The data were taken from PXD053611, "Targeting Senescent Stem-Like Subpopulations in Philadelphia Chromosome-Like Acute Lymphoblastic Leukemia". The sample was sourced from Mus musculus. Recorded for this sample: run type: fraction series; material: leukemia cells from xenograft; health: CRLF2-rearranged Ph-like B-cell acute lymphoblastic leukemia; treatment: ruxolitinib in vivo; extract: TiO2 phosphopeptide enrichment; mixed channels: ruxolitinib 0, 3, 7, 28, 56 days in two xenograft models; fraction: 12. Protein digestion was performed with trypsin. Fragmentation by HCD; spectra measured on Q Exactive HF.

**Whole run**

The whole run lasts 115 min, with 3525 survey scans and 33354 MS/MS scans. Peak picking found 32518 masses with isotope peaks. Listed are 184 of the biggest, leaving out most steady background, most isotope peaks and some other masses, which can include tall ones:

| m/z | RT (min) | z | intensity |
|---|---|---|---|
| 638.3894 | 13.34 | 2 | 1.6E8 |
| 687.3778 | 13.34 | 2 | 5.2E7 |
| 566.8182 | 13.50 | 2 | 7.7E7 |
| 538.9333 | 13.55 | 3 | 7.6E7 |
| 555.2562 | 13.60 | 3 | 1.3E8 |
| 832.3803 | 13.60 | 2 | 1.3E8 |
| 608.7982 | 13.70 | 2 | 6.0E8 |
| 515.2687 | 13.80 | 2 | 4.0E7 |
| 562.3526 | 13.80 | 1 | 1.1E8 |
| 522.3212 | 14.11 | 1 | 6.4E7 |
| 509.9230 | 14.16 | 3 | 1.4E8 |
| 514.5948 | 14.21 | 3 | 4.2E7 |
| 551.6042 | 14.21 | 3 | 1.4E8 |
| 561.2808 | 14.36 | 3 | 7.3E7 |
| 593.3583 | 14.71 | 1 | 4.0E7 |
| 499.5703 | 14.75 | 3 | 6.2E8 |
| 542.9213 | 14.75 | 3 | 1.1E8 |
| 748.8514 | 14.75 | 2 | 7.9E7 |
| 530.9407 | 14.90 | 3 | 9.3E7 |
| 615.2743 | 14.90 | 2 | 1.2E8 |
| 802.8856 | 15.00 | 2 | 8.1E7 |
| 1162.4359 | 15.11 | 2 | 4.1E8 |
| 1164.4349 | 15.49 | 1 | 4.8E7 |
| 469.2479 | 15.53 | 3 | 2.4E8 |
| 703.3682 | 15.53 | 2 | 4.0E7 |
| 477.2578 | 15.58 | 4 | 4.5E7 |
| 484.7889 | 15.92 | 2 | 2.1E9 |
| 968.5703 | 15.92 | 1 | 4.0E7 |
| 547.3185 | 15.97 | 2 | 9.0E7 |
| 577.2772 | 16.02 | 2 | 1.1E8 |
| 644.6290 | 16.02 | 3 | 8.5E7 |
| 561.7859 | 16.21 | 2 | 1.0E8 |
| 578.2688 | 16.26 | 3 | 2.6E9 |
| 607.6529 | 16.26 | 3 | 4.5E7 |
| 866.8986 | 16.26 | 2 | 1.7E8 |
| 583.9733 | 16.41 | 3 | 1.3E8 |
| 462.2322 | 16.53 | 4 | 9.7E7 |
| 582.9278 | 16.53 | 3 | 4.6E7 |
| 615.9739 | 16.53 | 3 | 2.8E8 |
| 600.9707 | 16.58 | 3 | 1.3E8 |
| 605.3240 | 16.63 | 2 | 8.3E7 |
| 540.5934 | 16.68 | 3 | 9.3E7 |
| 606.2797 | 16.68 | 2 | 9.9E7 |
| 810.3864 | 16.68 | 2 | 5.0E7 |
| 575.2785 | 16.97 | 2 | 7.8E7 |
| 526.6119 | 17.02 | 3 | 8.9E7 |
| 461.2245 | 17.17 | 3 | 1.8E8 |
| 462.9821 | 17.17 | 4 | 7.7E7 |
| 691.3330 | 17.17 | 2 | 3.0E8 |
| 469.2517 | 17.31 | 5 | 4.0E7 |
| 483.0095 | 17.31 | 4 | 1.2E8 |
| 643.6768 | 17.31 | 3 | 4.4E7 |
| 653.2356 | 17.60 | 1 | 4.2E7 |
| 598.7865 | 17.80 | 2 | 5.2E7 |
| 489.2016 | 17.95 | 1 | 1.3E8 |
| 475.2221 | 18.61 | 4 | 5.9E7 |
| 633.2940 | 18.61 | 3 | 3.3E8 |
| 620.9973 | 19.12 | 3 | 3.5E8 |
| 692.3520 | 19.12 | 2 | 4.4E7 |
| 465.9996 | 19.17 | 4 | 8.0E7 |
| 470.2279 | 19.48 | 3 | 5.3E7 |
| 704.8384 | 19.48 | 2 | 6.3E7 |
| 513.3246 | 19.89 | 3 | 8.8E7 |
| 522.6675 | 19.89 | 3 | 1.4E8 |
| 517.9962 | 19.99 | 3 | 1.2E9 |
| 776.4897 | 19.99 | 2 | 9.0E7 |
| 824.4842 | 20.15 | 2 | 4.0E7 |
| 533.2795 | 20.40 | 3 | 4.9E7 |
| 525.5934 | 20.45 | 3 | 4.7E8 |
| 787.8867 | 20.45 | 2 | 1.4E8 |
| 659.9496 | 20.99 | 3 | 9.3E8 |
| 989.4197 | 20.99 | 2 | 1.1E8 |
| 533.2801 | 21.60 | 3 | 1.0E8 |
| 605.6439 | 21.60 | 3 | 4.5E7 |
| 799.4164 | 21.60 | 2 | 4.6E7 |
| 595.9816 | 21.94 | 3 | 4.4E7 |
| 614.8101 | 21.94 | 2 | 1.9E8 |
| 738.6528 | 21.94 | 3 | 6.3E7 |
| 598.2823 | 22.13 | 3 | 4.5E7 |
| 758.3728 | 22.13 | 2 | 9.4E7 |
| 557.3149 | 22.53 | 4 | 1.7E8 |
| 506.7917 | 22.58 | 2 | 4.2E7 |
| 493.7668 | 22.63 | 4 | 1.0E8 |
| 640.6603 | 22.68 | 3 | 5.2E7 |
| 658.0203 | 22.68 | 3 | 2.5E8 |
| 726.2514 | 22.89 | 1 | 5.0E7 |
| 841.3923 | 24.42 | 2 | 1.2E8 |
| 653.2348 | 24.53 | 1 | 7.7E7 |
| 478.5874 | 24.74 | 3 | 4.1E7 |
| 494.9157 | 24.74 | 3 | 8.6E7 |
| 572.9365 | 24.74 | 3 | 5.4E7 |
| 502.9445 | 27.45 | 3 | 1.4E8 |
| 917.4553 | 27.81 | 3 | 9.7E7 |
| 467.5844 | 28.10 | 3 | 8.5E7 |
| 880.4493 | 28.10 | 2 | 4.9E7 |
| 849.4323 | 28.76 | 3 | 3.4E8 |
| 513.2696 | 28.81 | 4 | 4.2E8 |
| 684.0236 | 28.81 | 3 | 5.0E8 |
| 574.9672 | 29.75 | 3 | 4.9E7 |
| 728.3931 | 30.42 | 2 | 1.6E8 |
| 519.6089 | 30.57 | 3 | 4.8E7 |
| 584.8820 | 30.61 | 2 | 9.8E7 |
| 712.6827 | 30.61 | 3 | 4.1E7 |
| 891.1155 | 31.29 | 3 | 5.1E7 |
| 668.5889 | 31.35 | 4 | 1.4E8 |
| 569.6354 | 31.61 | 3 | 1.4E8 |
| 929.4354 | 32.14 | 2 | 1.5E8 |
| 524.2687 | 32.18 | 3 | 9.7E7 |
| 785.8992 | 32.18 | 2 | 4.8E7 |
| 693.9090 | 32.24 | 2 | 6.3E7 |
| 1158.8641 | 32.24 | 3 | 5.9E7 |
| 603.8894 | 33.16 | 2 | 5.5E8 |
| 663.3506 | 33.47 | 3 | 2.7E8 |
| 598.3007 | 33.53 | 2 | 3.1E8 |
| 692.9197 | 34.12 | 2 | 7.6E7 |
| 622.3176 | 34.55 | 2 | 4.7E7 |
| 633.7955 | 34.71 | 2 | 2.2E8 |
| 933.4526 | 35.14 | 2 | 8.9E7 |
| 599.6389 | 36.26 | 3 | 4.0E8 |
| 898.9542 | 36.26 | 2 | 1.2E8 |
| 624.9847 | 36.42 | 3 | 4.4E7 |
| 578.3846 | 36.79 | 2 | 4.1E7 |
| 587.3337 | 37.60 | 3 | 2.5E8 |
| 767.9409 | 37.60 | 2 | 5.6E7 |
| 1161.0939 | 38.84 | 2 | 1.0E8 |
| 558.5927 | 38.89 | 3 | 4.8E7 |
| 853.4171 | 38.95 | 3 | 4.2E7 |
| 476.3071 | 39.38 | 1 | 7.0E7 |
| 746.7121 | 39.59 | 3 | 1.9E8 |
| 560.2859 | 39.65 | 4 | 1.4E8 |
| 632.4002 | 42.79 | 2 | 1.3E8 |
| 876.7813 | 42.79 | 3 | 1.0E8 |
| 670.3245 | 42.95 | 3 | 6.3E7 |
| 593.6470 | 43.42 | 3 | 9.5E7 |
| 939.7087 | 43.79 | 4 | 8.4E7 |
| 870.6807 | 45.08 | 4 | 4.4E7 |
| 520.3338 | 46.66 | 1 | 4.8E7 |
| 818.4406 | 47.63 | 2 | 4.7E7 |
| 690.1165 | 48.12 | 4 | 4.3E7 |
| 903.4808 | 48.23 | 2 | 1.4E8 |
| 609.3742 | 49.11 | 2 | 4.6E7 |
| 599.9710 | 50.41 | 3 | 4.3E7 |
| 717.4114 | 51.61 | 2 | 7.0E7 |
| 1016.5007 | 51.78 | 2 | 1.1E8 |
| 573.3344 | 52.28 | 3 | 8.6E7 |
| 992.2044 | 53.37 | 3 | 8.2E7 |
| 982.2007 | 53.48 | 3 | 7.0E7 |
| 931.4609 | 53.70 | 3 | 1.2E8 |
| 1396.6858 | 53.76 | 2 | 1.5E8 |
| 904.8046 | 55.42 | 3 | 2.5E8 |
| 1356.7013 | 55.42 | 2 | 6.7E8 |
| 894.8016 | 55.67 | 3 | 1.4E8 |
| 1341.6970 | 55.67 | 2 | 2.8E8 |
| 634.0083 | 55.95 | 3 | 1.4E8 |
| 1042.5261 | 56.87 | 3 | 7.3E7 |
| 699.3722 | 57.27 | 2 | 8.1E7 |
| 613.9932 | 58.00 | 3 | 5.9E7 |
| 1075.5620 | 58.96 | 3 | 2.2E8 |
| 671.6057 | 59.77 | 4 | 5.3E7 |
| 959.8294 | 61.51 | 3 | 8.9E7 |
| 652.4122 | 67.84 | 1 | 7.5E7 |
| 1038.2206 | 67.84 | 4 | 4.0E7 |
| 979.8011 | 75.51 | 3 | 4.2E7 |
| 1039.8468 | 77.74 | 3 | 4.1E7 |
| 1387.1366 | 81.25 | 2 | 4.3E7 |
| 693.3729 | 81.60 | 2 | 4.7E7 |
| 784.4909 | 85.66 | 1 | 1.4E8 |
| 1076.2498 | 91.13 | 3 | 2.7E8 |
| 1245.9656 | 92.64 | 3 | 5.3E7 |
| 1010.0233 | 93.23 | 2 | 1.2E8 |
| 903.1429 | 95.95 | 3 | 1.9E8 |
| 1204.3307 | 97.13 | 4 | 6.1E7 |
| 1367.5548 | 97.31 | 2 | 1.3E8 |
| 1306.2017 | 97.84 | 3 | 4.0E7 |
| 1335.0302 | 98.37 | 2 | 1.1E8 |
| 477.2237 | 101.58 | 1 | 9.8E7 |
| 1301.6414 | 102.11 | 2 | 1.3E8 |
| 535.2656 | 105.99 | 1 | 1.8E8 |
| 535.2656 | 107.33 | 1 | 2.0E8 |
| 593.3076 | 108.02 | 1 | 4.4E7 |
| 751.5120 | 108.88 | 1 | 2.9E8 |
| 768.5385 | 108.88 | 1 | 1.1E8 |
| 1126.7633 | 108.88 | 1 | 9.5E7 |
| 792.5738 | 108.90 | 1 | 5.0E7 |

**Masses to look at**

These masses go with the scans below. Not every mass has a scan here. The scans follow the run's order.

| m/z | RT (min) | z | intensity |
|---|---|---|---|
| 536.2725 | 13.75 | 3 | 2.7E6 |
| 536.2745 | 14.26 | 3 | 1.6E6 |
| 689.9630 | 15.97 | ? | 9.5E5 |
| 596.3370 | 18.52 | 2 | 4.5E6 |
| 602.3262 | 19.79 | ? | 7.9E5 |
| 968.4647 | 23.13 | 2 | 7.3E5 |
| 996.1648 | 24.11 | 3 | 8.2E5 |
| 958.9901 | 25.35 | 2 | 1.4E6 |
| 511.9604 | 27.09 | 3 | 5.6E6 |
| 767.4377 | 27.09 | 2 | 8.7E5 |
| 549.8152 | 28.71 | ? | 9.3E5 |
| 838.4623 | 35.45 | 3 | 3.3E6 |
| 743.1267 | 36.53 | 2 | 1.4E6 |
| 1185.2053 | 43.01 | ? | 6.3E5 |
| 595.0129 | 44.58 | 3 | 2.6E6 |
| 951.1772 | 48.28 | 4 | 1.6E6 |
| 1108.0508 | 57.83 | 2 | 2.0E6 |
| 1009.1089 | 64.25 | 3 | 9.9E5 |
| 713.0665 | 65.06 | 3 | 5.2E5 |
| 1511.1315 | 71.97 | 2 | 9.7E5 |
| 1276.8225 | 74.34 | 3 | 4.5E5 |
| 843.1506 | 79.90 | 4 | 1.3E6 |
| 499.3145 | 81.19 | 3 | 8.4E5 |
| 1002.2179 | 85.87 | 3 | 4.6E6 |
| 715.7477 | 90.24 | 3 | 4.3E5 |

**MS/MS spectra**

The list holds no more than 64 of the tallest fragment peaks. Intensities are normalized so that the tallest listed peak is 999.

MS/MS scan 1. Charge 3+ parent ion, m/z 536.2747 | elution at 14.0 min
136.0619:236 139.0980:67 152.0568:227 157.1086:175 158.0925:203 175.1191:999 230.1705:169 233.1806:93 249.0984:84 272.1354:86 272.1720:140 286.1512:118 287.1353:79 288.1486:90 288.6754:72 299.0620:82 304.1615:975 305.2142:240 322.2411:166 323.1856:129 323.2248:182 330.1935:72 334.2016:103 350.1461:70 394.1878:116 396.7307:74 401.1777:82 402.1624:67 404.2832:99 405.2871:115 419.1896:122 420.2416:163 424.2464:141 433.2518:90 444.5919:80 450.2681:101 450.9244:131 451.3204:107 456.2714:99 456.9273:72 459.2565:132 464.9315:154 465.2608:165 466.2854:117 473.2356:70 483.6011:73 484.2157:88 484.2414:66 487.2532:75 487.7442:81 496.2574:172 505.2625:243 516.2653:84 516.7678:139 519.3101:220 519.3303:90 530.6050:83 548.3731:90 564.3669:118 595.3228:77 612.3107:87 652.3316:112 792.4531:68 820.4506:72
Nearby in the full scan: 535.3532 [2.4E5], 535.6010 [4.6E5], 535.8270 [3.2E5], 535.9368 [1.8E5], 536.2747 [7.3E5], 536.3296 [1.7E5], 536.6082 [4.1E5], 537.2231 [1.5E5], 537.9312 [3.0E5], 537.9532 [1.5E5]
Ions assigned: y1-18 157.1086; y1-17 158.0925; y1 175.1191; y2-18 286.1512; y2-17 287.1353; y4^2 288.1486; y2 304.1615; whole tag 305.2142; y6^2 394.1878; y3-18 401.1777; y3-17 402.1624; y3 419.1896; b5^2 459.2565; int(PDRD) 484.2157; b6^2 516.7678; parent-17^3 530.6050; b8^2 652.3316; a4 792.4531; b4 820.4506
Matches:
* [+304.2071]-RTEEPDRDER - 99%

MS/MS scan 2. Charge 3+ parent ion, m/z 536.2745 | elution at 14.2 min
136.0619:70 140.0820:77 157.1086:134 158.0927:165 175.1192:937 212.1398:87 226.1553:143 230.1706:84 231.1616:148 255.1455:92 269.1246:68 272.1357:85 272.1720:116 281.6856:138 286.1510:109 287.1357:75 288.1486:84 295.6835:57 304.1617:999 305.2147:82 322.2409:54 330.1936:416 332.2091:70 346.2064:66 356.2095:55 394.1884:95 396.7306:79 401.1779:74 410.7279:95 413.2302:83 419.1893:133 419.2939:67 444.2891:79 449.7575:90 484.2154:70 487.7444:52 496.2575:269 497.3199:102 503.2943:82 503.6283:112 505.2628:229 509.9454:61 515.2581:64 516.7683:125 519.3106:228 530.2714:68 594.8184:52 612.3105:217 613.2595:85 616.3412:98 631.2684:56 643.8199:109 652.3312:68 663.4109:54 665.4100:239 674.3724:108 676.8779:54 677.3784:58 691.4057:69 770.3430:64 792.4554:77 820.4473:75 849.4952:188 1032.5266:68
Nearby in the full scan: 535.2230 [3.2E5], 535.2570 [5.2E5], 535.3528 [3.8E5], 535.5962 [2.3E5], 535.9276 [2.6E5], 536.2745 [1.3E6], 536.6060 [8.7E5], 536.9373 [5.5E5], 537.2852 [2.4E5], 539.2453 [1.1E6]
The same precursor as scan 1 and at about the same time. Recurring here: scan 1's b4, b6^2, b8^2, y1, y2, y3, y4^2 and y6^2.
Ions assigned: y1-18 157.1086; y1-17 158.0927; y1 175.1192; b1^2 231.1616; int(DR) 272.1357; b2^2 281.6856; y2-18 286.1510; y2-17 287.1357; y4^2 288.1486; y2 304.1617; whole tag 305.2147; b3^2 346.2064; y6^2 394.1884; y3-18 401.1779; b4^2 410.7279; y3 419.1893; int(PDRD) 484.2154; b6^2 516.7683; parent-18^3 530.2714; b7^2 594.8184; int(PDRDE) 613.2595; b8-17^2 643.8199; b8^2 652.3312; a3 663.4109; b3 691.4057; y6-17 770.3430; a4 792.4554; b4 820.4473; b6 1032.5266
Matches:
* [+304.2071]-RTEEPDRDER - 99%

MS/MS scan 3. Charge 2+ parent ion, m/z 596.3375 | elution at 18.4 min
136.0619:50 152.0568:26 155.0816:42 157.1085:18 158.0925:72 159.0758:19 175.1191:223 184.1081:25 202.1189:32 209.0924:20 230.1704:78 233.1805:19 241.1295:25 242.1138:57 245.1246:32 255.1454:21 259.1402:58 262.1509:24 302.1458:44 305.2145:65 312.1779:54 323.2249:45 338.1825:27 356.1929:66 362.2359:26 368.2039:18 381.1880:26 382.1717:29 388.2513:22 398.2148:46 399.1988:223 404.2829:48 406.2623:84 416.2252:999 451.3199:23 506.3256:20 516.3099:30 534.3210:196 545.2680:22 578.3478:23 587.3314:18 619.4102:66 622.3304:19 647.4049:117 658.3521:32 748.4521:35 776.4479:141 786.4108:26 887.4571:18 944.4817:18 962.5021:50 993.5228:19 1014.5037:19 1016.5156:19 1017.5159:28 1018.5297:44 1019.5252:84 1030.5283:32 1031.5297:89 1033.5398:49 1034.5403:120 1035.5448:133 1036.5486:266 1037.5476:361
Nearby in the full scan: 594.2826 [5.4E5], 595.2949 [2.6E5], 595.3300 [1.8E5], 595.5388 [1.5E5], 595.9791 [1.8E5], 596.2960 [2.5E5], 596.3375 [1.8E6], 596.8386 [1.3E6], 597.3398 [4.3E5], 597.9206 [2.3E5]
Ions assigned: int(PG) 155.0816; y1-18 157.1085; y1-17 158.0925; y1 175.1191; int(PGS) 242.1138; y2-17 245.1246; y2 262.1509; y3-17 302.1458; whole tag 305.2145; y4-18 398.2148; y4-17 399.1988; b1 406.2623; y4 416.2252; a2 506.3256; b2-18 516.3099; b2 534.3210; y5 545.2680; parent-18^2 587.3314; a3 619.4102; b3 647.4049; y6 658.3521; a4 748.4521; b4 776.4479; y7 786.4108
Matches:
* [+304.2071]-TQIEPGSR - 99%

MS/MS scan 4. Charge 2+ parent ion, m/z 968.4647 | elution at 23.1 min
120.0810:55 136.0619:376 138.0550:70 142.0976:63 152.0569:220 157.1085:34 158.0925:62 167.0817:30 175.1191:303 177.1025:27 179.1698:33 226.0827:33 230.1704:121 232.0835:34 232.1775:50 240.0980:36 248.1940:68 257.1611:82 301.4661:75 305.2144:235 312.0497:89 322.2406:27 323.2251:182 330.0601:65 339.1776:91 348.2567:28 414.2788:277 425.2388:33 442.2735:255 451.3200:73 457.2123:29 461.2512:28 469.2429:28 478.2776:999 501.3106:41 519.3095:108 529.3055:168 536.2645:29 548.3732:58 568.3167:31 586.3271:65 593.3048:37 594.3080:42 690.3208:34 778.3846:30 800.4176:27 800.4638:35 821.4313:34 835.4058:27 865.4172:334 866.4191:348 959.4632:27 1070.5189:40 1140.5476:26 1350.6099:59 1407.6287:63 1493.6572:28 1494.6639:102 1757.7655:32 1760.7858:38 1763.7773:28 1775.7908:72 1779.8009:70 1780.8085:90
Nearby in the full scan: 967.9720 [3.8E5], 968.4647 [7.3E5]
Ions assigned: imm F 120.0810; y1-18 157.1085; y1-17 158.0925; y1 175.1191; y2-17 257.1611; whole tag 305.2144; a1 414.2788; b1 442.2735; y4-17 461.2512; y4 478.2776; a2 501.3106; b2 529.3055; b3-18 568.3167; b3 586.3271; y5 593.3048; y6-17 690.3208; y7 778.3846; y8 865.4172; y8 M+1 866.4191; parent-18^2 959.4632
Matches:
* [+304.2071]-HSGPN[+0.9840]SADSANDGFVR - 50%
* [+304.2071]-HSGPNSADSANDGFVR as its M+1 isotope - 30%

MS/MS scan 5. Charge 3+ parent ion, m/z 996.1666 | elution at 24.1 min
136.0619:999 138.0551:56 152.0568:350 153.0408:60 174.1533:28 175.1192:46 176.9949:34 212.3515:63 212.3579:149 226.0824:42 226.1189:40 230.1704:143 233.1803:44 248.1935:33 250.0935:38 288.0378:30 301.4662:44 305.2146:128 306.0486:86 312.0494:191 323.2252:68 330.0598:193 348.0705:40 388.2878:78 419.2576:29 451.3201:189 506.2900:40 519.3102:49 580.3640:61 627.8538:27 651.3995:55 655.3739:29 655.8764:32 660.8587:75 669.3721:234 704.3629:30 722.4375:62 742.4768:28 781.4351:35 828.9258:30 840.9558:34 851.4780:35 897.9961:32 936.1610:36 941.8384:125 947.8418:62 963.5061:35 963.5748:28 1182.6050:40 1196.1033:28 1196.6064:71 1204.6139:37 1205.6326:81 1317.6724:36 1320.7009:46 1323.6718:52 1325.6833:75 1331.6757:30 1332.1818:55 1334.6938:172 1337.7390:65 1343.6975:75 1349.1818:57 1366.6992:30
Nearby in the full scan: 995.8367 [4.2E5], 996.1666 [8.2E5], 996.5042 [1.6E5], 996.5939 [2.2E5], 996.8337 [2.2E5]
Ions assigned: whole tag 305.2146; b1 419.2576; y1 451.3201; b2 506.2900; y2 580.3640; b9^2 627.8538; y3 651.3995; b10-98^2 669.3721; y4 722.4375; y5 851.4780; y8 1205.6326; b10-98 1337.7390
Matches:
* [+304.2071]-NSGPQGPRRT[+79.9663]PTM[+15.9949]PQEEAAEK[+304.2071] as its M+1 isotope - 85%
* [+304.2071]-NSGPQGPRRT[+79.9663]P[+15.9949]TMPQEEAAEK[+304.2071] as its M+1 isotope - 10%

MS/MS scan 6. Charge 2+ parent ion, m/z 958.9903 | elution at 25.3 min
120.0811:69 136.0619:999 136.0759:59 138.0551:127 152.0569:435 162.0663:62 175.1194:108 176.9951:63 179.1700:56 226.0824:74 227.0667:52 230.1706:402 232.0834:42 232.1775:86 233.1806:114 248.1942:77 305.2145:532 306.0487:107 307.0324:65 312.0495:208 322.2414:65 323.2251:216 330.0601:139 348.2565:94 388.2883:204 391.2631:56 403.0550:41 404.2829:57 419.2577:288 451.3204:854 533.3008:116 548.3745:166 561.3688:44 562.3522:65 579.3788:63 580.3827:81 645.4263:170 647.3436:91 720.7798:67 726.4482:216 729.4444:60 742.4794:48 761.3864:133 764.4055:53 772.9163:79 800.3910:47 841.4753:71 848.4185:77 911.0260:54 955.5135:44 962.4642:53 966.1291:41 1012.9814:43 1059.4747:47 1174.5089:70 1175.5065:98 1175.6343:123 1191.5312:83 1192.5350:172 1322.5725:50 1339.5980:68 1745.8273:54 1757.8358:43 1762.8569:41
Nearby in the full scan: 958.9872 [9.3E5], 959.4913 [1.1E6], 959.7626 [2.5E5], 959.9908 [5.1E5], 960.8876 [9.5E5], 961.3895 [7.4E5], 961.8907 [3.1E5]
Ions assigned: imm F 120.0811; whole tag 305.2145; a1 391.2631; b1 419.2577; y1 451.3204; b2 533.3008; y2-18 561.3688; y2-17 562.3522; y2 579.3788; b3 647.3436; y3 726.4482; b4 761.3864; y4 841.4753; b5 848.4185; y5 955.5135; b6 962.4642; b7-17 1059.4747; b8-17 1174.5089; b8-17 M+1 1175.5065; b8 1191.5312
Matches:
* [+304.2071]-NNNNSNNDFQK[+304.2071] - 99%

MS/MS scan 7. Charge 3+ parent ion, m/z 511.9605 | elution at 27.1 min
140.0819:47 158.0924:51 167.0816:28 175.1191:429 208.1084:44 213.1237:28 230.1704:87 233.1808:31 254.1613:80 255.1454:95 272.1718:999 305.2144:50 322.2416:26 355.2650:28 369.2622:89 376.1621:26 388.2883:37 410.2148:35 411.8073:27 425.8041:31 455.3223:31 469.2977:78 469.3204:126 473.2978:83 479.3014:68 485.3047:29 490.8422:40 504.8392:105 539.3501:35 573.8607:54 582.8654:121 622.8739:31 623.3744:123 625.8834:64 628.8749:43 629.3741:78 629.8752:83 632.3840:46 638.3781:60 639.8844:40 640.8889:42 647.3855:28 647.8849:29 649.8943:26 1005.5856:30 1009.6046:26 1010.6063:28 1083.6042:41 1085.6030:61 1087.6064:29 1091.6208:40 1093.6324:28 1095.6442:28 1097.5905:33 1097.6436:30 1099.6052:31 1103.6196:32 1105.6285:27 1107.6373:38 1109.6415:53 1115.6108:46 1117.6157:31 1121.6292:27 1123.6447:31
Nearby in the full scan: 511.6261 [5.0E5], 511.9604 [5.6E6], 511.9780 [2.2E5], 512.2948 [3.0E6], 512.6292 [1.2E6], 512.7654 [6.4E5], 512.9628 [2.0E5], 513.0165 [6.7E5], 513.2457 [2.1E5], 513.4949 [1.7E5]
Ions assigned: y1-17 158.0924; y1 175.1191; y2-18 254.1613; y2-17 255.1454; y2 272.1718; whole tag 305.2144; b1^2 369.2622; b2^2 425.8041; b3^2 469.3204; parent-98^3 479.3014; b4^2 504.8392; b5-18^2 539.3501; b6-98^2 582.8654
Matches:
* [+304.2071]-K[+304.2071]LSASS[+79.9663]PR - 90%
* [+304.2071]-K[+304.2071]LSAS[+79.9663]SPR - 10%

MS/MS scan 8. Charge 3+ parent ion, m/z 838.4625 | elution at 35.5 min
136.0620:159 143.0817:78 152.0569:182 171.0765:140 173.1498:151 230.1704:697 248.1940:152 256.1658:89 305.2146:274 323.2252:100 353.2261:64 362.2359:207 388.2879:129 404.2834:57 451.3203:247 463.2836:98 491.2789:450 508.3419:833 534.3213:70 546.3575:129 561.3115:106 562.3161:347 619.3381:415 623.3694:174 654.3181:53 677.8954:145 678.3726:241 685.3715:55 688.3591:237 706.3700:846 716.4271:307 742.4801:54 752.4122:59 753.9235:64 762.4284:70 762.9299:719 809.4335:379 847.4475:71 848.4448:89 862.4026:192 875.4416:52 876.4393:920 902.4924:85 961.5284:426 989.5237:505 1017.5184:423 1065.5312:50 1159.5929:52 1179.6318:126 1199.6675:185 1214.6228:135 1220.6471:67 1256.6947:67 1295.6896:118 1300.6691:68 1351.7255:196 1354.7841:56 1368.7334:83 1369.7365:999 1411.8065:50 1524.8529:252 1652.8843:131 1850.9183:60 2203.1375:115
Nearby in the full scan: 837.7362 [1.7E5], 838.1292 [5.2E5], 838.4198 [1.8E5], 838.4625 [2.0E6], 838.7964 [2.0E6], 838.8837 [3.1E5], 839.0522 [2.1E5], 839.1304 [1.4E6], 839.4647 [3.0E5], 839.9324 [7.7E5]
Ions assigned: int(P[+15.9949]G-28) 143.0817; int(P[+15.9949]G) 171.0765; whole tag 305.2146; b1 362.2359; y1 451.3203; a2 463.2836; b2 491.2789; y2 508.3419; a3 534.3213; int(P[+15.9949]K[+304.2071]) 546.3575; b3 562.3161; b4 619.3381; y3 623.3694; y7^2 677.8954; a5 678.3726; b5-18 688.3591; b5 706.3700; int(P[+15.9949]GP[+15.9949]K[+304.2071]) 716.4271; y4 752.4122; y9-18^2 753.9235; y9^2 762.9299; y5 809.4335; int(P[+15.9949]K[+304.2071]GED) 847.4475; a7 848.4448; b7 876.4393; int(P[+15.9949]GP[+15.9949]K[+304.2071]GE) 902.4924; a8 961.5284; b8 989.5237; b10 1159.5929; y7 1354.7841; y8 1411.8065; y9 1524.8529
Matches:
* [+304.2071]-GEAGSP[+15.9949]GIP[+15.9949]GP[+15.9949]K[+304.2071]GEDGK[+304.2071] - 75%

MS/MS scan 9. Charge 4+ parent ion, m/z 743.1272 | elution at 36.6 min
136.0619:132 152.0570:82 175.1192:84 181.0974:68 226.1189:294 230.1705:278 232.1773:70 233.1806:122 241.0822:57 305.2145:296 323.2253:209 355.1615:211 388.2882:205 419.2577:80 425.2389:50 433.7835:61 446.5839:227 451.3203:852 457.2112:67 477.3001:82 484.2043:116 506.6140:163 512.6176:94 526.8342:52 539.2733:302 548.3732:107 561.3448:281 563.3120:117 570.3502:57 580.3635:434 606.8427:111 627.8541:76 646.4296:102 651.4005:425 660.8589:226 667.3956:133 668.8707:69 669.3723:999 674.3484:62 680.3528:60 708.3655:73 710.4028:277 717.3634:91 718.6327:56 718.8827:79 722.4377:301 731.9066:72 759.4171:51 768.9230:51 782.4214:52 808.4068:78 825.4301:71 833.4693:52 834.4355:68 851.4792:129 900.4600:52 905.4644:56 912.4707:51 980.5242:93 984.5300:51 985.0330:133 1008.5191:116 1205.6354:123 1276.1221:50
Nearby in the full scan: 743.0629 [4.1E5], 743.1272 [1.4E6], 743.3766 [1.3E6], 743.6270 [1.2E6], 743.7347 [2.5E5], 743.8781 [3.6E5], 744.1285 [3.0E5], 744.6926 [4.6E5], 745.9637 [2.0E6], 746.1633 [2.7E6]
Ions assigned: whole tag 305.2145; int(PQE) 355.1615; b1 419.2577; y1 451.3203; int(PQEE) 484.2043; b3 563.3120; y2 580.3635; b9^2 627.8541; y3 651.4005; b10-98^2 669.3723; parent-98^4 718.6327; parent-98^4 M+1 718.8827; y4 722.4377; b12-18^2 808.4068; y5-18 833.4693; y5 851.4792; y6 980.5242; y8 1205.6354; y20^2 1276.1221
Matches:
* [+304.2071]-NSGPQGPRRT[+79.9663]PTMPQEEAAEK[+304.2071] - 95%

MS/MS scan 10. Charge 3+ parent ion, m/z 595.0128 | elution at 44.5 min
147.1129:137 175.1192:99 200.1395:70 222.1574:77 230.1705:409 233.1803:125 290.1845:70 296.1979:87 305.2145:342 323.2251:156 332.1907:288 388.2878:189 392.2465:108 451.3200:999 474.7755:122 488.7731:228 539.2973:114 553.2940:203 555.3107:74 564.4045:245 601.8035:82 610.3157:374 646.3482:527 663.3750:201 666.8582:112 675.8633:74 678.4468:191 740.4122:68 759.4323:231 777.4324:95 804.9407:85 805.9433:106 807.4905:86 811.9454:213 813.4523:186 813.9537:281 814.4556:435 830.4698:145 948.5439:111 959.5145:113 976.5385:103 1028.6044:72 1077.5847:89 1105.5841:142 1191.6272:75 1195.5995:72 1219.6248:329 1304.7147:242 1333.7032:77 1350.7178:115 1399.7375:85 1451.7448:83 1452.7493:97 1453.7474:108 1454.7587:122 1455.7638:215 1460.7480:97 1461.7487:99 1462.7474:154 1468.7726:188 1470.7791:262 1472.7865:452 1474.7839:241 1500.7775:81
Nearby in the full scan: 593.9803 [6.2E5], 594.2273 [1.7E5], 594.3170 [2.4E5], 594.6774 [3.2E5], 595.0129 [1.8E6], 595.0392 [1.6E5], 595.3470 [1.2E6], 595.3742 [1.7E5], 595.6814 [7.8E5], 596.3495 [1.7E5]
Ions assigned: whole tag 305.2145; b3^2 332.1907; b1 392.2465; y1 451.3200; b6^2 488.7731; b7^2 553.2940; y2 564.4045; b8-17^2 601.8035; b8^2 610.3157; b3-17 646.3482; b3 663.3750; b9^2 666.8582; y3 678.4468; b4-17 759.4323; y4 807.4905; b5-17 830.4698; a6 948.5439; b6-17 959.5145; b6 976.5385; a7 1077.5847; b7 1105.5841; a8 1191.6272; b8 1219.6248
Matches:
* [+304.2071]-SRDLAEENLK[+304.2071] - 99%

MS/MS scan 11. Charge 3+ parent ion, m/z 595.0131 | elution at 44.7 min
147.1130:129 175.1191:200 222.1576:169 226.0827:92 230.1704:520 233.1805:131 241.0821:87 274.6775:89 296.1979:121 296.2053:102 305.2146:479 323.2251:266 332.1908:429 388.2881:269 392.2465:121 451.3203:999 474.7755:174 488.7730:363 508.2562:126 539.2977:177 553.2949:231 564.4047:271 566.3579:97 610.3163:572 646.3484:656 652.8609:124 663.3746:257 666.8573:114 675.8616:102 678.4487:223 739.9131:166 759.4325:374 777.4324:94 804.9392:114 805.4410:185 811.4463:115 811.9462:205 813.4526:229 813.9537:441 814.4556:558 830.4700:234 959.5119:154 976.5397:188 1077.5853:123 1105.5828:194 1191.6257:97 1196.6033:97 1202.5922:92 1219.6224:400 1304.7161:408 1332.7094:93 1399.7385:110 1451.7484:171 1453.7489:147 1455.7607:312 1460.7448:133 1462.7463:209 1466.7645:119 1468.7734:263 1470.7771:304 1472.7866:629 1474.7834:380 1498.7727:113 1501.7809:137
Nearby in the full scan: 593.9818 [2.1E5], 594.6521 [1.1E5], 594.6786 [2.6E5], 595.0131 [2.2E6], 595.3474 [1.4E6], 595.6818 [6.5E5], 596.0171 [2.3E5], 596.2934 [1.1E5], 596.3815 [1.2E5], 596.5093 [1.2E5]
The same precursor as scan 10 and at about the same time. The peaks in common include scan 10's b7, b7^2, b8, b8^2, b9^2, y1, y2 and y3.
Ions assigned: b2^2 274.6775; whole tag 305.2146; b3^2 332.1908; b1 392.2465; y1 451.3203; b6^2 488.7730; b7^2 553.2949; y2 564.4047; b8^2 610.3163; b3-17 646.3484; b3 663.3746; b9^2 666.8573; y3 678.4487; b4-17 759.4325; b5-17 830.4700; b6-17 959.5119; b6 976.5397; a7 1077.5853; b7 1105.5828; a8 1191.6257; b8-17 1202.5922; b8 1219.6224; a9 1304.7161; b9 1332.7094
Matches:
* [+304.2071]-SRDLAEENLK[+304.2071] - 99%

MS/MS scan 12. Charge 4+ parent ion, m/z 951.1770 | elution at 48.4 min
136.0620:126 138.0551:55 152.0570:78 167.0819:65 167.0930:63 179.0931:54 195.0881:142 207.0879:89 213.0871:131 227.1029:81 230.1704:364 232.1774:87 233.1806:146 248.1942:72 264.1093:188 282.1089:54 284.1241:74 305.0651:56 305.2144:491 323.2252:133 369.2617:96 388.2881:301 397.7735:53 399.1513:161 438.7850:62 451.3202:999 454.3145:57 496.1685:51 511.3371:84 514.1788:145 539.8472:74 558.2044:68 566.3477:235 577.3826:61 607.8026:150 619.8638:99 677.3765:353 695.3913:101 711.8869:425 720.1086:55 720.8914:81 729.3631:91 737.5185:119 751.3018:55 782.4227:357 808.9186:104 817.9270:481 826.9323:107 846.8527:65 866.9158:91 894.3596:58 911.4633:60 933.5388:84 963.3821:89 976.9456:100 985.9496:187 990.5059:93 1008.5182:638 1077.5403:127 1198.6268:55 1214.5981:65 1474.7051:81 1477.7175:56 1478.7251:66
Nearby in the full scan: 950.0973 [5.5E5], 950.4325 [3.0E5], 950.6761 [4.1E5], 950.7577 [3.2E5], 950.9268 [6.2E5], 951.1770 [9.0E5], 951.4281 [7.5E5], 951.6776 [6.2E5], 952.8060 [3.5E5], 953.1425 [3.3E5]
Ions assigned: int(GH-28) 167.0930; int(GH) 195.0881; int(PD) 213.0871; int(PE) 227.1029; int(PDA) 284.1241; int(HS[+79.9663]) 305.0651; whole tag 305.2144; b1^2 369.2617; b2^2 397.7735; int(DPDA) 399.1513; y1 451.3202; b3^2 454.3145; b4^2 511.3371; int(PDADD) 514.1788; b5^2 539.8472; int(PESED) 558.2044; y2 566.3477; y8-98^2 607.8026; b6^2 619.8638; b7^2 677.3765; y3 695.3913; b8-98^2 711.8869; y11-98^2 729.3631; b1 737.5185; y4 782.4227; b10-98^2 817.9270; b10^2 866.9158; y5 911.4633; y16-98^2 985.9496; y6-18 990.5059; y6 1008.5182; y7-98 1077.5403; y8-98 1214.5981
Matches:
* [+304.2071]-K[+304.2071]GLNGC[+57.0215]DS[+79.9663]PDPDADDSVGHS[+79.9663]PESEDK[+304.2071] as its M+1 isotope - 99%

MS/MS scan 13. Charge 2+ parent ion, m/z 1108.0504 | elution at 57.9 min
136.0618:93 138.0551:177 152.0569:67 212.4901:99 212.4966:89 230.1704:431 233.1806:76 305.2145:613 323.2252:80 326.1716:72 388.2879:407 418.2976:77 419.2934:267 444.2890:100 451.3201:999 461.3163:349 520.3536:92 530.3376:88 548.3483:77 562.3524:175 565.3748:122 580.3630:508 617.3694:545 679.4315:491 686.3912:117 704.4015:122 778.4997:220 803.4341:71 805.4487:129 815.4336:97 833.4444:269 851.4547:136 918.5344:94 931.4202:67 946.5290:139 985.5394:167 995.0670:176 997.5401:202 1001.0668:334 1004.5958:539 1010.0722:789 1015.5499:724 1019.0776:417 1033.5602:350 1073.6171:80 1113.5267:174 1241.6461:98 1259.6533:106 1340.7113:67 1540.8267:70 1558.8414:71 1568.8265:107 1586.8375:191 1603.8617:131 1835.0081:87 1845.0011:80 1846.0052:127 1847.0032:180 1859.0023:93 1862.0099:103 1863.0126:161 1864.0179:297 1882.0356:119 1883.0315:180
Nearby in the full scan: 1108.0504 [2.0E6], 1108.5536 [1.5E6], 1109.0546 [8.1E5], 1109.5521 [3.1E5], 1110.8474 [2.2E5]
Ions assigned: whole tag 305.2145; int(PEV) 326.1716; y1 451.3201; b1 461.3163; a2 520.3536; b2-18 530.3376; b2 548.3483; y2-18 562.3524; y2 580.3630; b3-98 617.3694; y3 679.4315; b4-98 704.4015; y4 778.4997; b5-98 833.4444; b5 931.4202; b6-98 946.5290; y6 1004.5958; y7-98 1073.6171; b7-98 1113.5267
Matches:
* [+304.2071]-RSS[+79.9663]SELS[+79.9663]PEVVEK[+304.2071] - 65%
* [+304.2071]-RSSS[+79.9663]ELS[+79.9663]PEVVEK[+304.2071] - 30%

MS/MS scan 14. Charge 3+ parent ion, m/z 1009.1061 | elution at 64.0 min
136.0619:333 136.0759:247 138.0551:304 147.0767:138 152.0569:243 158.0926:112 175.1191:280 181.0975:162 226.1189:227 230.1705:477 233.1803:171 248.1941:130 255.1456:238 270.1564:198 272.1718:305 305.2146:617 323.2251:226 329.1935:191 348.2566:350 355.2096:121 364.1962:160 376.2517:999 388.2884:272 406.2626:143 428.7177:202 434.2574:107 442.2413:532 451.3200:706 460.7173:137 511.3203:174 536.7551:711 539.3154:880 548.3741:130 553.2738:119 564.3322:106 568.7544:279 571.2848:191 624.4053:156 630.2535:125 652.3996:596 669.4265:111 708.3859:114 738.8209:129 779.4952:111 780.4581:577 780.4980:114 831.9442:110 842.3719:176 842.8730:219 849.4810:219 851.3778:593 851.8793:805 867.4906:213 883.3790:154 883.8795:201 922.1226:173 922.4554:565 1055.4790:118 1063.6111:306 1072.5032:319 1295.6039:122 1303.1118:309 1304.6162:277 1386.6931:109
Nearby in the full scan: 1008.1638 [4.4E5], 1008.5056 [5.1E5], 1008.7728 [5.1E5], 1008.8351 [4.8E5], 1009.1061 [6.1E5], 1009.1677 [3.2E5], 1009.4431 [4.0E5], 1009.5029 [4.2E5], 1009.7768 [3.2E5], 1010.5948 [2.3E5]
Ions assigned: imm Y 136.0759; y1-17 158.0926; y1 175.1191; y2-17 255.1456; y2 272.1718; whole tag 305.2146; a1 348.2566; y3-64 355.2096; b1 376.2517; y7-64^2 428.7177; y4-64 442.2413; y7^2 460.7173; a2 511.3203; y9-64^2 536.7551; b2 539.3154; y9^2 568.7544; y5-64 571.2848; a3 624.4053; b3 652.3996; b4 780.4581; b5-18 849.4810; b5 867.4906; y15-98^2 883.3790; y15-98^2 M+1 883.8795; b7-98 1063.6111; y9-64 1072.5032; b9 1386.6931
Matches:
* [+304.2071]-AYLQSIT[+79.9663]PQGYS[+79.9663]DSEERESM[+15.9949]PR as its M+1 isotope - 85%
* [+304.2071]-AYLQSIT[+79.9663]PQGY[+79.9663]SDSEERESM[+15.9949]PR as its M+1 isotope - 5%

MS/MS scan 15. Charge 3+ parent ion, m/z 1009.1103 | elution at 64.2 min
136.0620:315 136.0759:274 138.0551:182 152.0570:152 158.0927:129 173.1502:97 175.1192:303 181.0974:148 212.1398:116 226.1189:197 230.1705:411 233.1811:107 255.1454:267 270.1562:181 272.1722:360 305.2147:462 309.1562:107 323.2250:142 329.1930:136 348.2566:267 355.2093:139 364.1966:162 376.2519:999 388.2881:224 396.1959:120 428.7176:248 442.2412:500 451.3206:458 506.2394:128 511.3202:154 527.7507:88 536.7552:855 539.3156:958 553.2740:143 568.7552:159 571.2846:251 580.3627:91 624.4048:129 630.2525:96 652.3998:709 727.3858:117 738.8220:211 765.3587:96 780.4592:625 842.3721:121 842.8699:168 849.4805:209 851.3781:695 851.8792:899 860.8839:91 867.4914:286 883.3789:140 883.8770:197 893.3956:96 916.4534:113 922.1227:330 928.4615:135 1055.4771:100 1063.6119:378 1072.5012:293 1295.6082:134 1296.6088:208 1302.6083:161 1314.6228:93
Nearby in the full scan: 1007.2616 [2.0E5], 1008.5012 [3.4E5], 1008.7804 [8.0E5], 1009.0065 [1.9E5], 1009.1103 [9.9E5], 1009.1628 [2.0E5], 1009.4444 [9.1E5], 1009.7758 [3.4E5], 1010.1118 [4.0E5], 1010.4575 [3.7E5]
Ions assigned: imm Y 136.0759; y1-17 158.0927; y1 175.1192; y2-17 255.1454; y2 272.1722; whole tag 305.2147; a1 348.2566; y3-64 355.2093; y6-64^2 364.1966; b1 376.2519; y6^2 396.1959; y4-64 442.2412; y4 506.2394; a2 511.3202; y9-64^2 536.7552; b2 539.3156; y9^2 568.7552; y5-64 571.2846; a3 624.4048; b3 652.3998; y6-64 727.3858; b4 780.4592; b5-18 849.4805; b5 867.4914; y15-98^2 883.3789; y15-98^2 M+1 883.8770; b7-98 1063.6119; y9-64 1072.5012
Matches:
* [+304.2071]-AYLQSIT[+79.9663]PQGYS[+79.9663]DSEERESM[+15.9949]PR as its M+1 isotope - 85%
* [+304.2071]-AYLQSIT[+79.9663]PQGYSDS[+79.9663]EERESM[+15.9949]PR as its M+1 isotope - 5%

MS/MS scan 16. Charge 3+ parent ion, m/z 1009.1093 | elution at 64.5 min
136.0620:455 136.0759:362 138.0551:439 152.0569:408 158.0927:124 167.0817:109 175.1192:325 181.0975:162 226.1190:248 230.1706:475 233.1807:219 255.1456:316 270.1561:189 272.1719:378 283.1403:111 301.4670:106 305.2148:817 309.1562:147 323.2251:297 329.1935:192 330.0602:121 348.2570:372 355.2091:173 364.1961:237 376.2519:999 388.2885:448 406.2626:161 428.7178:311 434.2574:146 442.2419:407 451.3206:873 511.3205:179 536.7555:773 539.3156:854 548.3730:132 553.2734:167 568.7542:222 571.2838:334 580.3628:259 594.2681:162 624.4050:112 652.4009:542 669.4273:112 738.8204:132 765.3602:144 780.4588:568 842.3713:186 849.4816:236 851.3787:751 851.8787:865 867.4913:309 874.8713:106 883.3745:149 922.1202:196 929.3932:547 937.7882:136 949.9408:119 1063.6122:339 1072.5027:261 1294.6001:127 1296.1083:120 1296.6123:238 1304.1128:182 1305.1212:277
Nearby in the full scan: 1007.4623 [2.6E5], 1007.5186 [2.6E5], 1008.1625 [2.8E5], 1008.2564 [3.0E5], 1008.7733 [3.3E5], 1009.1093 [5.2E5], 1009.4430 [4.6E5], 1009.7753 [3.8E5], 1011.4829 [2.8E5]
Ions assigned: imm Y 136.0759; y1-17 158.0927; y1 175.1192; y2-17 255.1456; y2 272.1719; int(PQG) 283.1403; whole tag 305.2148; a1 348.2570; y3-64 355.2091; b1 376.2519; y4-64 442.2419; a2 511.3205; y9-64^2 536.7555; b2 539.3156; y9^2 568.7542; y5-64 571.2838; a3 624.4050; b3 652.4009; b4 780.4588; b5-18 849.4816; b5 867.4913; y15-98^2 883.3745; b7-98 1063.6122; y9-64 1072.5027
Matches:
* [+304.2071]-AYLQSIT[+79.9663]PQGYS[+79.9663]DSEERESM[+15.9949]PR as its M+1 isotope - 75%

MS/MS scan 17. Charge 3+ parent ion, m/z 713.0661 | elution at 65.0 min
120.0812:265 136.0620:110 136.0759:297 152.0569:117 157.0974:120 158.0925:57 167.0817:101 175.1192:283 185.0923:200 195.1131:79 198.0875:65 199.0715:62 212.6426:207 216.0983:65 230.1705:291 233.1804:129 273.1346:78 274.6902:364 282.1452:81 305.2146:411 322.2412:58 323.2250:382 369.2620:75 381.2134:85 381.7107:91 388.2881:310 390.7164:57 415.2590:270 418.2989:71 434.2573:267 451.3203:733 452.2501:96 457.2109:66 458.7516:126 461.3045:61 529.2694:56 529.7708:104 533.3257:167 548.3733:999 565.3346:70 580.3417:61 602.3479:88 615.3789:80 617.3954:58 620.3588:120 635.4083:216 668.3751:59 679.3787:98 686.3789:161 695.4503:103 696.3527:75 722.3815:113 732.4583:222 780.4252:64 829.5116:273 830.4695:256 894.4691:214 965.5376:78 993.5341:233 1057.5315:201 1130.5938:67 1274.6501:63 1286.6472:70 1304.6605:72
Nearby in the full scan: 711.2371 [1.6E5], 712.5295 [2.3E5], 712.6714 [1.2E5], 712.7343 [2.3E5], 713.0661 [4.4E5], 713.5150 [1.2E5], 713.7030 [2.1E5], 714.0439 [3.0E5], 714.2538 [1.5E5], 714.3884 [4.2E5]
Ions assigned: y2^2 274.6902; int(PSP) 282.1452; whole tag 305.2146; b1^2 369.2620; y1 451.3203; b4-98^2 533.3257; y2 548.3733; y3-18 617.3954; y3 635.4083; y4 732.4583
Matches:
* [+304.2071]-K[+304.2071]MS[+79.9663]QPGSPSPK[+304.2071] as its M+1 isotope - 35%
* [+304.2071]-K[+304.2071]MSQPGS[+79.9663]PSPK[+304.2071] as its M+1 isotope - 15%

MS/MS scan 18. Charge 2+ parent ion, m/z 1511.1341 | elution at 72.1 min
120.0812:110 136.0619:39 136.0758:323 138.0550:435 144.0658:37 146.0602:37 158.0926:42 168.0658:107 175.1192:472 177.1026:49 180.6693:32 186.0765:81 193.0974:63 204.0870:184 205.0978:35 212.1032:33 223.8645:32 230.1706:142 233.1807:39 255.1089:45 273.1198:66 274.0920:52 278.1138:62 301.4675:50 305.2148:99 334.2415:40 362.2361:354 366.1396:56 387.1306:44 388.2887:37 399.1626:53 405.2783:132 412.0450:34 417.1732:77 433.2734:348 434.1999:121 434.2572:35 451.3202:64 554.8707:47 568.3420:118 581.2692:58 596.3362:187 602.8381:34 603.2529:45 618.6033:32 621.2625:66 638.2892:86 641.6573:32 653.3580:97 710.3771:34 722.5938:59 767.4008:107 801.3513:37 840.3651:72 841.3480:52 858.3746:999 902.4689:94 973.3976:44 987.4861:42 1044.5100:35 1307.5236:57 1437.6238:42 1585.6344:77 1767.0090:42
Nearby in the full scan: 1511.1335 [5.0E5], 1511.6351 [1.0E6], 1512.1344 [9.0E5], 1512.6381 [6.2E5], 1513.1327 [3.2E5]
Ions assigned: imm F 120.0812; imm Y 136.0758; y1-17 158.0926; y1 175.1192; int(GF-28) 177.1026; int(GF) 205.0978; y2-17 273.1198; int(YN) 278.1138; whole tag 305.2148; a1 334.2415; b1 362.2361; a2 405.2783; y4-17 417.1732; b2 433.2734; y4 434.1999; a3 568.3420; y5 581.2692; b3 596.3362; y6-17 621.2625; y6 638.2892; b4 653.3580; b5 710.3771; b6 767.4008; y7 801.3513; y8-18 840.3651; y8-17 841.3480; y8 858.3746; y9 973.3976; b8 987.4861; b9 1044.5100; y12 1307.5236; b12 1437.6238
Matches:
* [+304.2071]-GAYGGGYGGYDDYNGYNDGYGFGSDR - 99%

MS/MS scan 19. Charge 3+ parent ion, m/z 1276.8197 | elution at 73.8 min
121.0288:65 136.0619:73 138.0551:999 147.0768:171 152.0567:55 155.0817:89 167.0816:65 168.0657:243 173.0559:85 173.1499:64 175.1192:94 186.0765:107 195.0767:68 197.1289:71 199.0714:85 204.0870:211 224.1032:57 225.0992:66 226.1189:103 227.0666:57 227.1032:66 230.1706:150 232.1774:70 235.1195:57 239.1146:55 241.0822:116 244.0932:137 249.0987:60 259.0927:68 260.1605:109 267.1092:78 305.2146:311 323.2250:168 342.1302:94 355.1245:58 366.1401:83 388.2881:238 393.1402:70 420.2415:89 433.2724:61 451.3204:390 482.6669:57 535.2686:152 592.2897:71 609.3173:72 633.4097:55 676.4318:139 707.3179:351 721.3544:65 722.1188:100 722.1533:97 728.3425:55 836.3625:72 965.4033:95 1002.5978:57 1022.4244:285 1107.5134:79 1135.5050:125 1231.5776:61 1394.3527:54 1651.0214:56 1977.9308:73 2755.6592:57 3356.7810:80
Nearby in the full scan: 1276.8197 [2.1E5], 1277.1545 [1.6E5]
Ions assigned: y1 147.0768; y2 260.1605; whole tag 305.2146; b1 420.2415; b2 535.2686; b3 592.2897; b4 707.3179; b5 836.3625; b6 965.4033; b7 1022.4244; a8 1107.5134; b8 1135.5050
Matches:
* [+304.2071]-DDGDEEGLLT[+79.9663]HS[+79.9663]EEELEHS[+79.9663]QDTDAEDGALQ - 35%
* [+304.2071]-DDGDEEGLLT[+79.9663]HSEEELEHS[+79.9663]QDT[+79.9663]DAEDGALQ - 20%
* [+304.2071]-DDGDEEGLLT[+79.9663]HS[+79.9663]EEELEHSQDT[+79.9663]DAEDGALQ - 15%
* [+304.2071]-DDGDEEGLLTHS[+79.9663]EEELEHS[+79.9663]QDT[+79.9663]DAEDGALQ - 15%

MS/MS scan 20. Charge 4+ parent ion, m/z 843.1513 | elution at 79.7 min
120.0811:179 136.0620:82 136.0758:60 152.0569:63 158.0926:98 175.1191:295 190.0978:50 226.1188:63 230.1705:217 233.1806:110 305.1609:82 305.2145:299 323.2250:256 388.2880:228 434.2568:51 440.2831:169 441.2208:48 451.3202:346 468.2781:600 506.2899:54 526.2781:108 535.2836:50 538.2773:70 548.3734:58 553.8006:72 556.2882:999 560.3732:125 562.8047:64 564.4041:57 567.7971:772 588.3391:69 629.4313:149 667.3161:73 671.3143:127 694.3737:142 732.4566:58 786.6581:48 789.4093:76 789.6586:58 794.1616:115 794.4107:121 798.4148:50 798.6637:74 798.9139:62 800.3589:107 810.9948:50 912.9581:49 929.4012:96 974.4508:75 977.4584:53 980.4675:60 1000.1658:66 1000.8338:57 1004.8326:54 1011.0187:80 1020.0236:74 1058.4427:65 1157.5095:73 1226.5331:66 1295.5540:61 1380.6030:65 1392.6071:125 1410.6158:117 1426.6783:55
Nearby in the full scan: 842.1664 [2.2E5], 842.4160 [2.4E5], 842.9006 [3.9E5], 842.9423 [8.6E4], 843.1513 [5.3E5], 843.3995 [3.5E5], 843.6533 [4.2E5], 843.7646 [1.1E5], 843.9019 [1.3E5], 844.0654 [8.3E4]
Ions assigned: imm F 120.0811; imm Y 136.0758; y1-17 158.0926; y1 175.1191; y2-17 305.1609; whole tag 305.2145; a1 440.2831; b1 468.2781; b6^2 526.2781; y4-18 538.2773; y4 556.2882; b7-98^2 567.7971; int(PVK[+304.2071]) 629.4313; y5 671.3143; b3 694.3737; y6 800.3589; y7 929.4012; y15-98^2 1020.0236; y8 1058.4427; y9 1157.5095; y10-98 1226.5331; y12-98 1410.6158
Matches:
* [+304.2071]-YPESNRT[+79.9663]PVK[+304.2071]PSS[+79.9663]VEEEDSFFR as its M+1 isotope - 80%
* [+304.2071]-YPESNRT[+79.9663]PVK[+304.2071]PS[+79.9663]SVEEEDSFFR as its M+1 isotope - 20%

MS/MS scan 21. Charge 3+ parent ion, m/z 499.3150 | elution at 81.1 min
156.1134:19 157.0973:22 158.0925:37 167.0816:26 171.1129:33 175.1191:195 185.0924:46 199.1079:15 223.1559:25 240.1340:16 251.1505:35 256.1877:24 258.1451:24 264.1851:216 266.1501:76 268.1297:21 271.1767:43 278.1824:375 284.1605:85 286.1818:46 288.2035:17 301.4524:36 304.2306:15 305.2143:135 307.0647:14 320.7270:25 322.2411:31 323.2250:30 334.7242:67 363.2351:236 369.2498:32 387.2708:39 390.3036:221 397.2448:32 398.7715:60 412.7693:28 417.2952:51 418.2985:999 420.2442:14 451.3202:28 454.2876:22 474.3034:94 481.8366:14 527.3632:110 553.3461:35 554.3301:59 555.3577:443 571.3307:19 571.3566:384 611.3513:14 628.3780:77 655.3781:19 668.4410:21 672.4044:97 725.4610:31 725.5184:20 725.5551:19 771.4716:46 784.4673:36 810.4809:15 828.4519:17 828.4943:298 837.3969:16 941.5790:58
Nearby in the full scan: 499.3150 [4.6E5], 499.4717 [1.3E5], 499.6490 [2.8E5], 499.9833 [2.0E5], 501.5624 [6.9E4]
Ions assigned: nothing assigned
Matches: none found

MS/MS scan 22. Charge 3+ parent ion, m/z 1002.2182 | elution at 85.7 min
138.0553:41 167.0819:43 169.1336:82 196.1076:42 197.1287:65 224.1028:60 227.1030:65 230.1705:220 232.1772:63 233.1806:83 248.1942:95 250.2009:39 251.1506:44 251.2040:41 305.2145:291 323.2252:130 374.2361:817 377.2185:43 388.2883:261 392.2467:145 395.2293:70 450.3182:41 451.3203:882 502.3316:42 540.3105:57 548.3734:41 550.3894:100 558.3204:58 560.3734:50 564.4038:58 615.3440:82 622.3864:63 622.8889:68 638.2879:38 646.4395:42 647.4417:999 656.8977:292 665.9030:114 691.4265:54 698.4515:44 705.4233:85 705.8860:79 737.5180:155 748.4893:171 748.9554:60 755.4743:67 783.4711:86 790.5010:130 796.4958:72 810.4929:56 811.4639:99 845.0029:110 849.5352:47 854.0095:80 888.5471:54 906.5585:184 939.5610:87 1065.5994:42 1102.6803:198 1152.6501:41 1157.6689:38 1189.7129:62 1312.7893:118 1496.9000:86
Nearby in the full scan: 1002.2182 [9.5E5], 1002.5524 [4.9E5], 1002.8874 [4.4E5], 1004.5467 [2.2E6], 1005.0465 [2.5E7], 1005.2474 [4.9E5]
Ions assigned: int(PV-28) 169.1336; int(PV) 197.1287; whole tag 305.2145; b1 392.2467; int(PPLS) 395.2293; y1 451.3203; y2 550.3894; b3-98 558.3204; b4-98 615.3440; b7-98^2 622.3864; b7-98^2 M+1 622.8889; b3-18 638.2879; y3 647.4417; y11-18^2 691.4265; b8-98^2 705.8860; y4 748.4893; y12^2 748.9554; y13-98^2 783.4711; b6-98 811.4639; y5 849.5352; y6-18 888.5471; y6 906.5585; y8 1102.6803; y9 1189.7129; y12 1496.9000
Matches:
* [+304.2071]-SPS[+79.9663]GPVK[+304.2071]S[+79.9663]PPLSPVGTTPVK[+304.2071] - 65%
* [+304.2071]-S[+79.9663]PSGPVK[+304.2071]S[+79.9663]PPLSPVGTTPVK[+304.2071] - 35%

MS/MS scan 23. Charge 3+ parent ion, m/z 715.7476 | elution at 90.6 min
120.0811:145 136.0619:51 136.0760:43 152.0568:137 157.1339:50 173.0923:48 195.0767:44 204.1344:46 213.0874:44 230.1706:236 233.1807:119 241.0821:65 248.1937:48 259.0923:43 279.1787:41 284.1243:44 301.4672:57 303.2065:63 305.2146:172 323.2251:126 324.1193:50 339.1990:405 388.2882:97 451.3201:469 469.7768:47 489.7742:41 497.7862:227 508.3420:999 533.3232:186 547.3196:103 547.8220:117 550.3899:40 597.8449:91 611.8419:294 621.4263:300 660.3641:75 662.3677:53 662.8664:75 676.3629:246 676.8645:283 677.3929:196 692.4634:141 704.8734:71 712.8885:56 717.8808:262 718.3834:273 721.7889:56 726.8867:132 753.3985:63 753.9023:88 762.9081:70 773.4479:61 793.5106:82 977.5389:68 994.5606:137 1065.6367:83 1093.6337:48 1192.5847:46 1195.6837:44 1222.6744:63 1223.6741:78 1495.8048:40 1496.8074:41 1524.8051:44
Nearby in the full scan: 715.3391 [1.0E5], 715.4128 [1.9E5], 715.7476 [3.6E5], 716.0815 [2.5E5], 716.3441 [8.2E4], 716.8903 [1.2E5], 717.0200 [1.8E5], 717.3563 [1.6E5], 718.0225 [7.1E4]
Ions assigned: imm F 120.0811; int(TA) 173.0923; int(EE-18) 241.0821; int(EE) 259.0923; whole tag 305.2146; b3^2 339.1990; y1 451.3201; b6^2 497.7862; y2 508.3420; b7^2 547.3196; b7^2 M+1 547.8220; b8^2 611.8419; y3 621.4263; b3-17 660.3641; b9^2 676.3629; b9^2 M+1 676.8645; b3 677.3929; y4 692.4634; b10-18^2 717.8808; b10-18^2 M+1 718.3834; b10^2 726.8867; b11-18^2 753.3985; b11-18^2 M+1 753.9023; b4-17 773.4479; y5 793.5106; b6-17 977.5389; b6 994.5606; a7 1065.6367; b7 1093.6337; b8 1222.6744; b8 M+1 1223.6741
Matches:
* [+304.2071]-RTDIFGVEETAIGK[+304.2071] as its M+1 isotope - 90%

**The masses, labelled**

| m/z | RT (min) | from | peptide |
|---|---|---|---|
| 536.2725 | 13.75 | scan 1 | [+304.2071]-RTEEPDRDER |
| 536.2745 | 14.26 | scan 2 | [+304.2071]-RTEEPDRDER |
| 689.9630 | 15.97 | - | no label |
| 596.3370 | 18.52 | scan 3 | [+304.2071]-TQIEPGSR |
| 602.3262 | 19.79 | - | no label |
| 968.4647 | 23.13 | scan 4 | [+304.2071]-HSGPN[+0.9840]SADSANDGFVR (only a guess) |
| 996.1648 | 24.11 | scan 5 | [+304.2071]-NSGPQGPRRT[+79.9663]PTM[+15.9949]PQEEAAEK[+304.2071] as its M+1 isotope (site uncertain) |
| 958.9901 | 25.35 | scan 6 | [+304.2071]-NNNNSNNDFQK[+304.2071] |
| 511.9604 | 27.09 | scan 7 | [+304.2071]-K[+304.2071]LSASS[+79.9663]PR (site uncertain) |
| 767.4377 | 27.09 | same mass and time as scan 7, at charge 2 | [+304.2071]-K[+304.2071]LSASS[+79.9663]PR (site uncertain) |
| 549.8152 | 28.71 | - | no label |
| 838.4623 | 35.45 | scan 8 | [+304.2071]-GEAGSP[+15.9949]GIP[+15.9949]GP[+15.9949]K[+304.2071]GEDGK[+304.2071] (uncertain) |
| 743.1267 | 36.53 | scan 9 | [+304.2071]-NSGPQGPRRT[+79.9663]PTMPQEEAAEK[+304.2071] |
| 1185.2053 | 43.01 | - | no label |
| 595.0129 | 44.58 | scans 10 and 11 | [+304.2071]-SRDLAEENLK[+304.2071] |
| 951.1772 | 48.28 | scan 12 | [+304.2071]-K[+304.2071]GLNGC[+57.0215]DS[+79.9663]PDPDADDSVGHS[+79.9663]PESEDK[+304.2071] as its M+1 isotope |
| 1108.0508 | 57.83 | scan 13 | [+304.2071]-RSS[+79.9663]SELS[+79.9663]PEVVEK[+304.2071] (site uncertain) |
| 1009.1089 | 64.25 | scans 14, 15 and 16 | [+304.2071]-AYLQSIT[+79.9663]PQGYS[+79.9663]DSEERESM[+15.9949]PR as its M+1 isotope (site uncertain) |
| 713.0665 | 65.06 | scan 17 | [+304.2071]-K[+304.2071]MS[+79.9663]QPGSPSPK[+304.2071] as its M+1 isotope (only a guess) |
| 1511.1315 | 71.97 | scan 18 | [+304.2071]-GAYGGGYGGYDDYNGYNDGYGFGSDR |
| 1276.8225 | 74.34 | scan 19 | [+304.2071]-DDGDEEGLLT[+79.9663]HS[+79.9663]EEELEHS[+79.9663]QDTDAEDGALQ (site uncertain) |
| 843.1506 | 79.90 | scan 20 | [+304.2071]-YPESNRT[+79.9663]PVK[+304.2071]PSS[+79.9663]VEEEDSFFR as its M+1 isotope (site uncertain) |
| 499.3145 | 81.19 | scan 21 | no label |
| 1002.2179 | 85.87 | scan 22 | [+304.2071]-SPS[+79.9663]GPVK[+304.2071]S[+79.9663]PPLSPVGTTPVK[+304.2071] (site uncertain) |
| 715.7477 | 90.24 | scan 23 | [+304.2071]-RTDIFGVEETAIGK[+304.2071] as its M+1 isotope |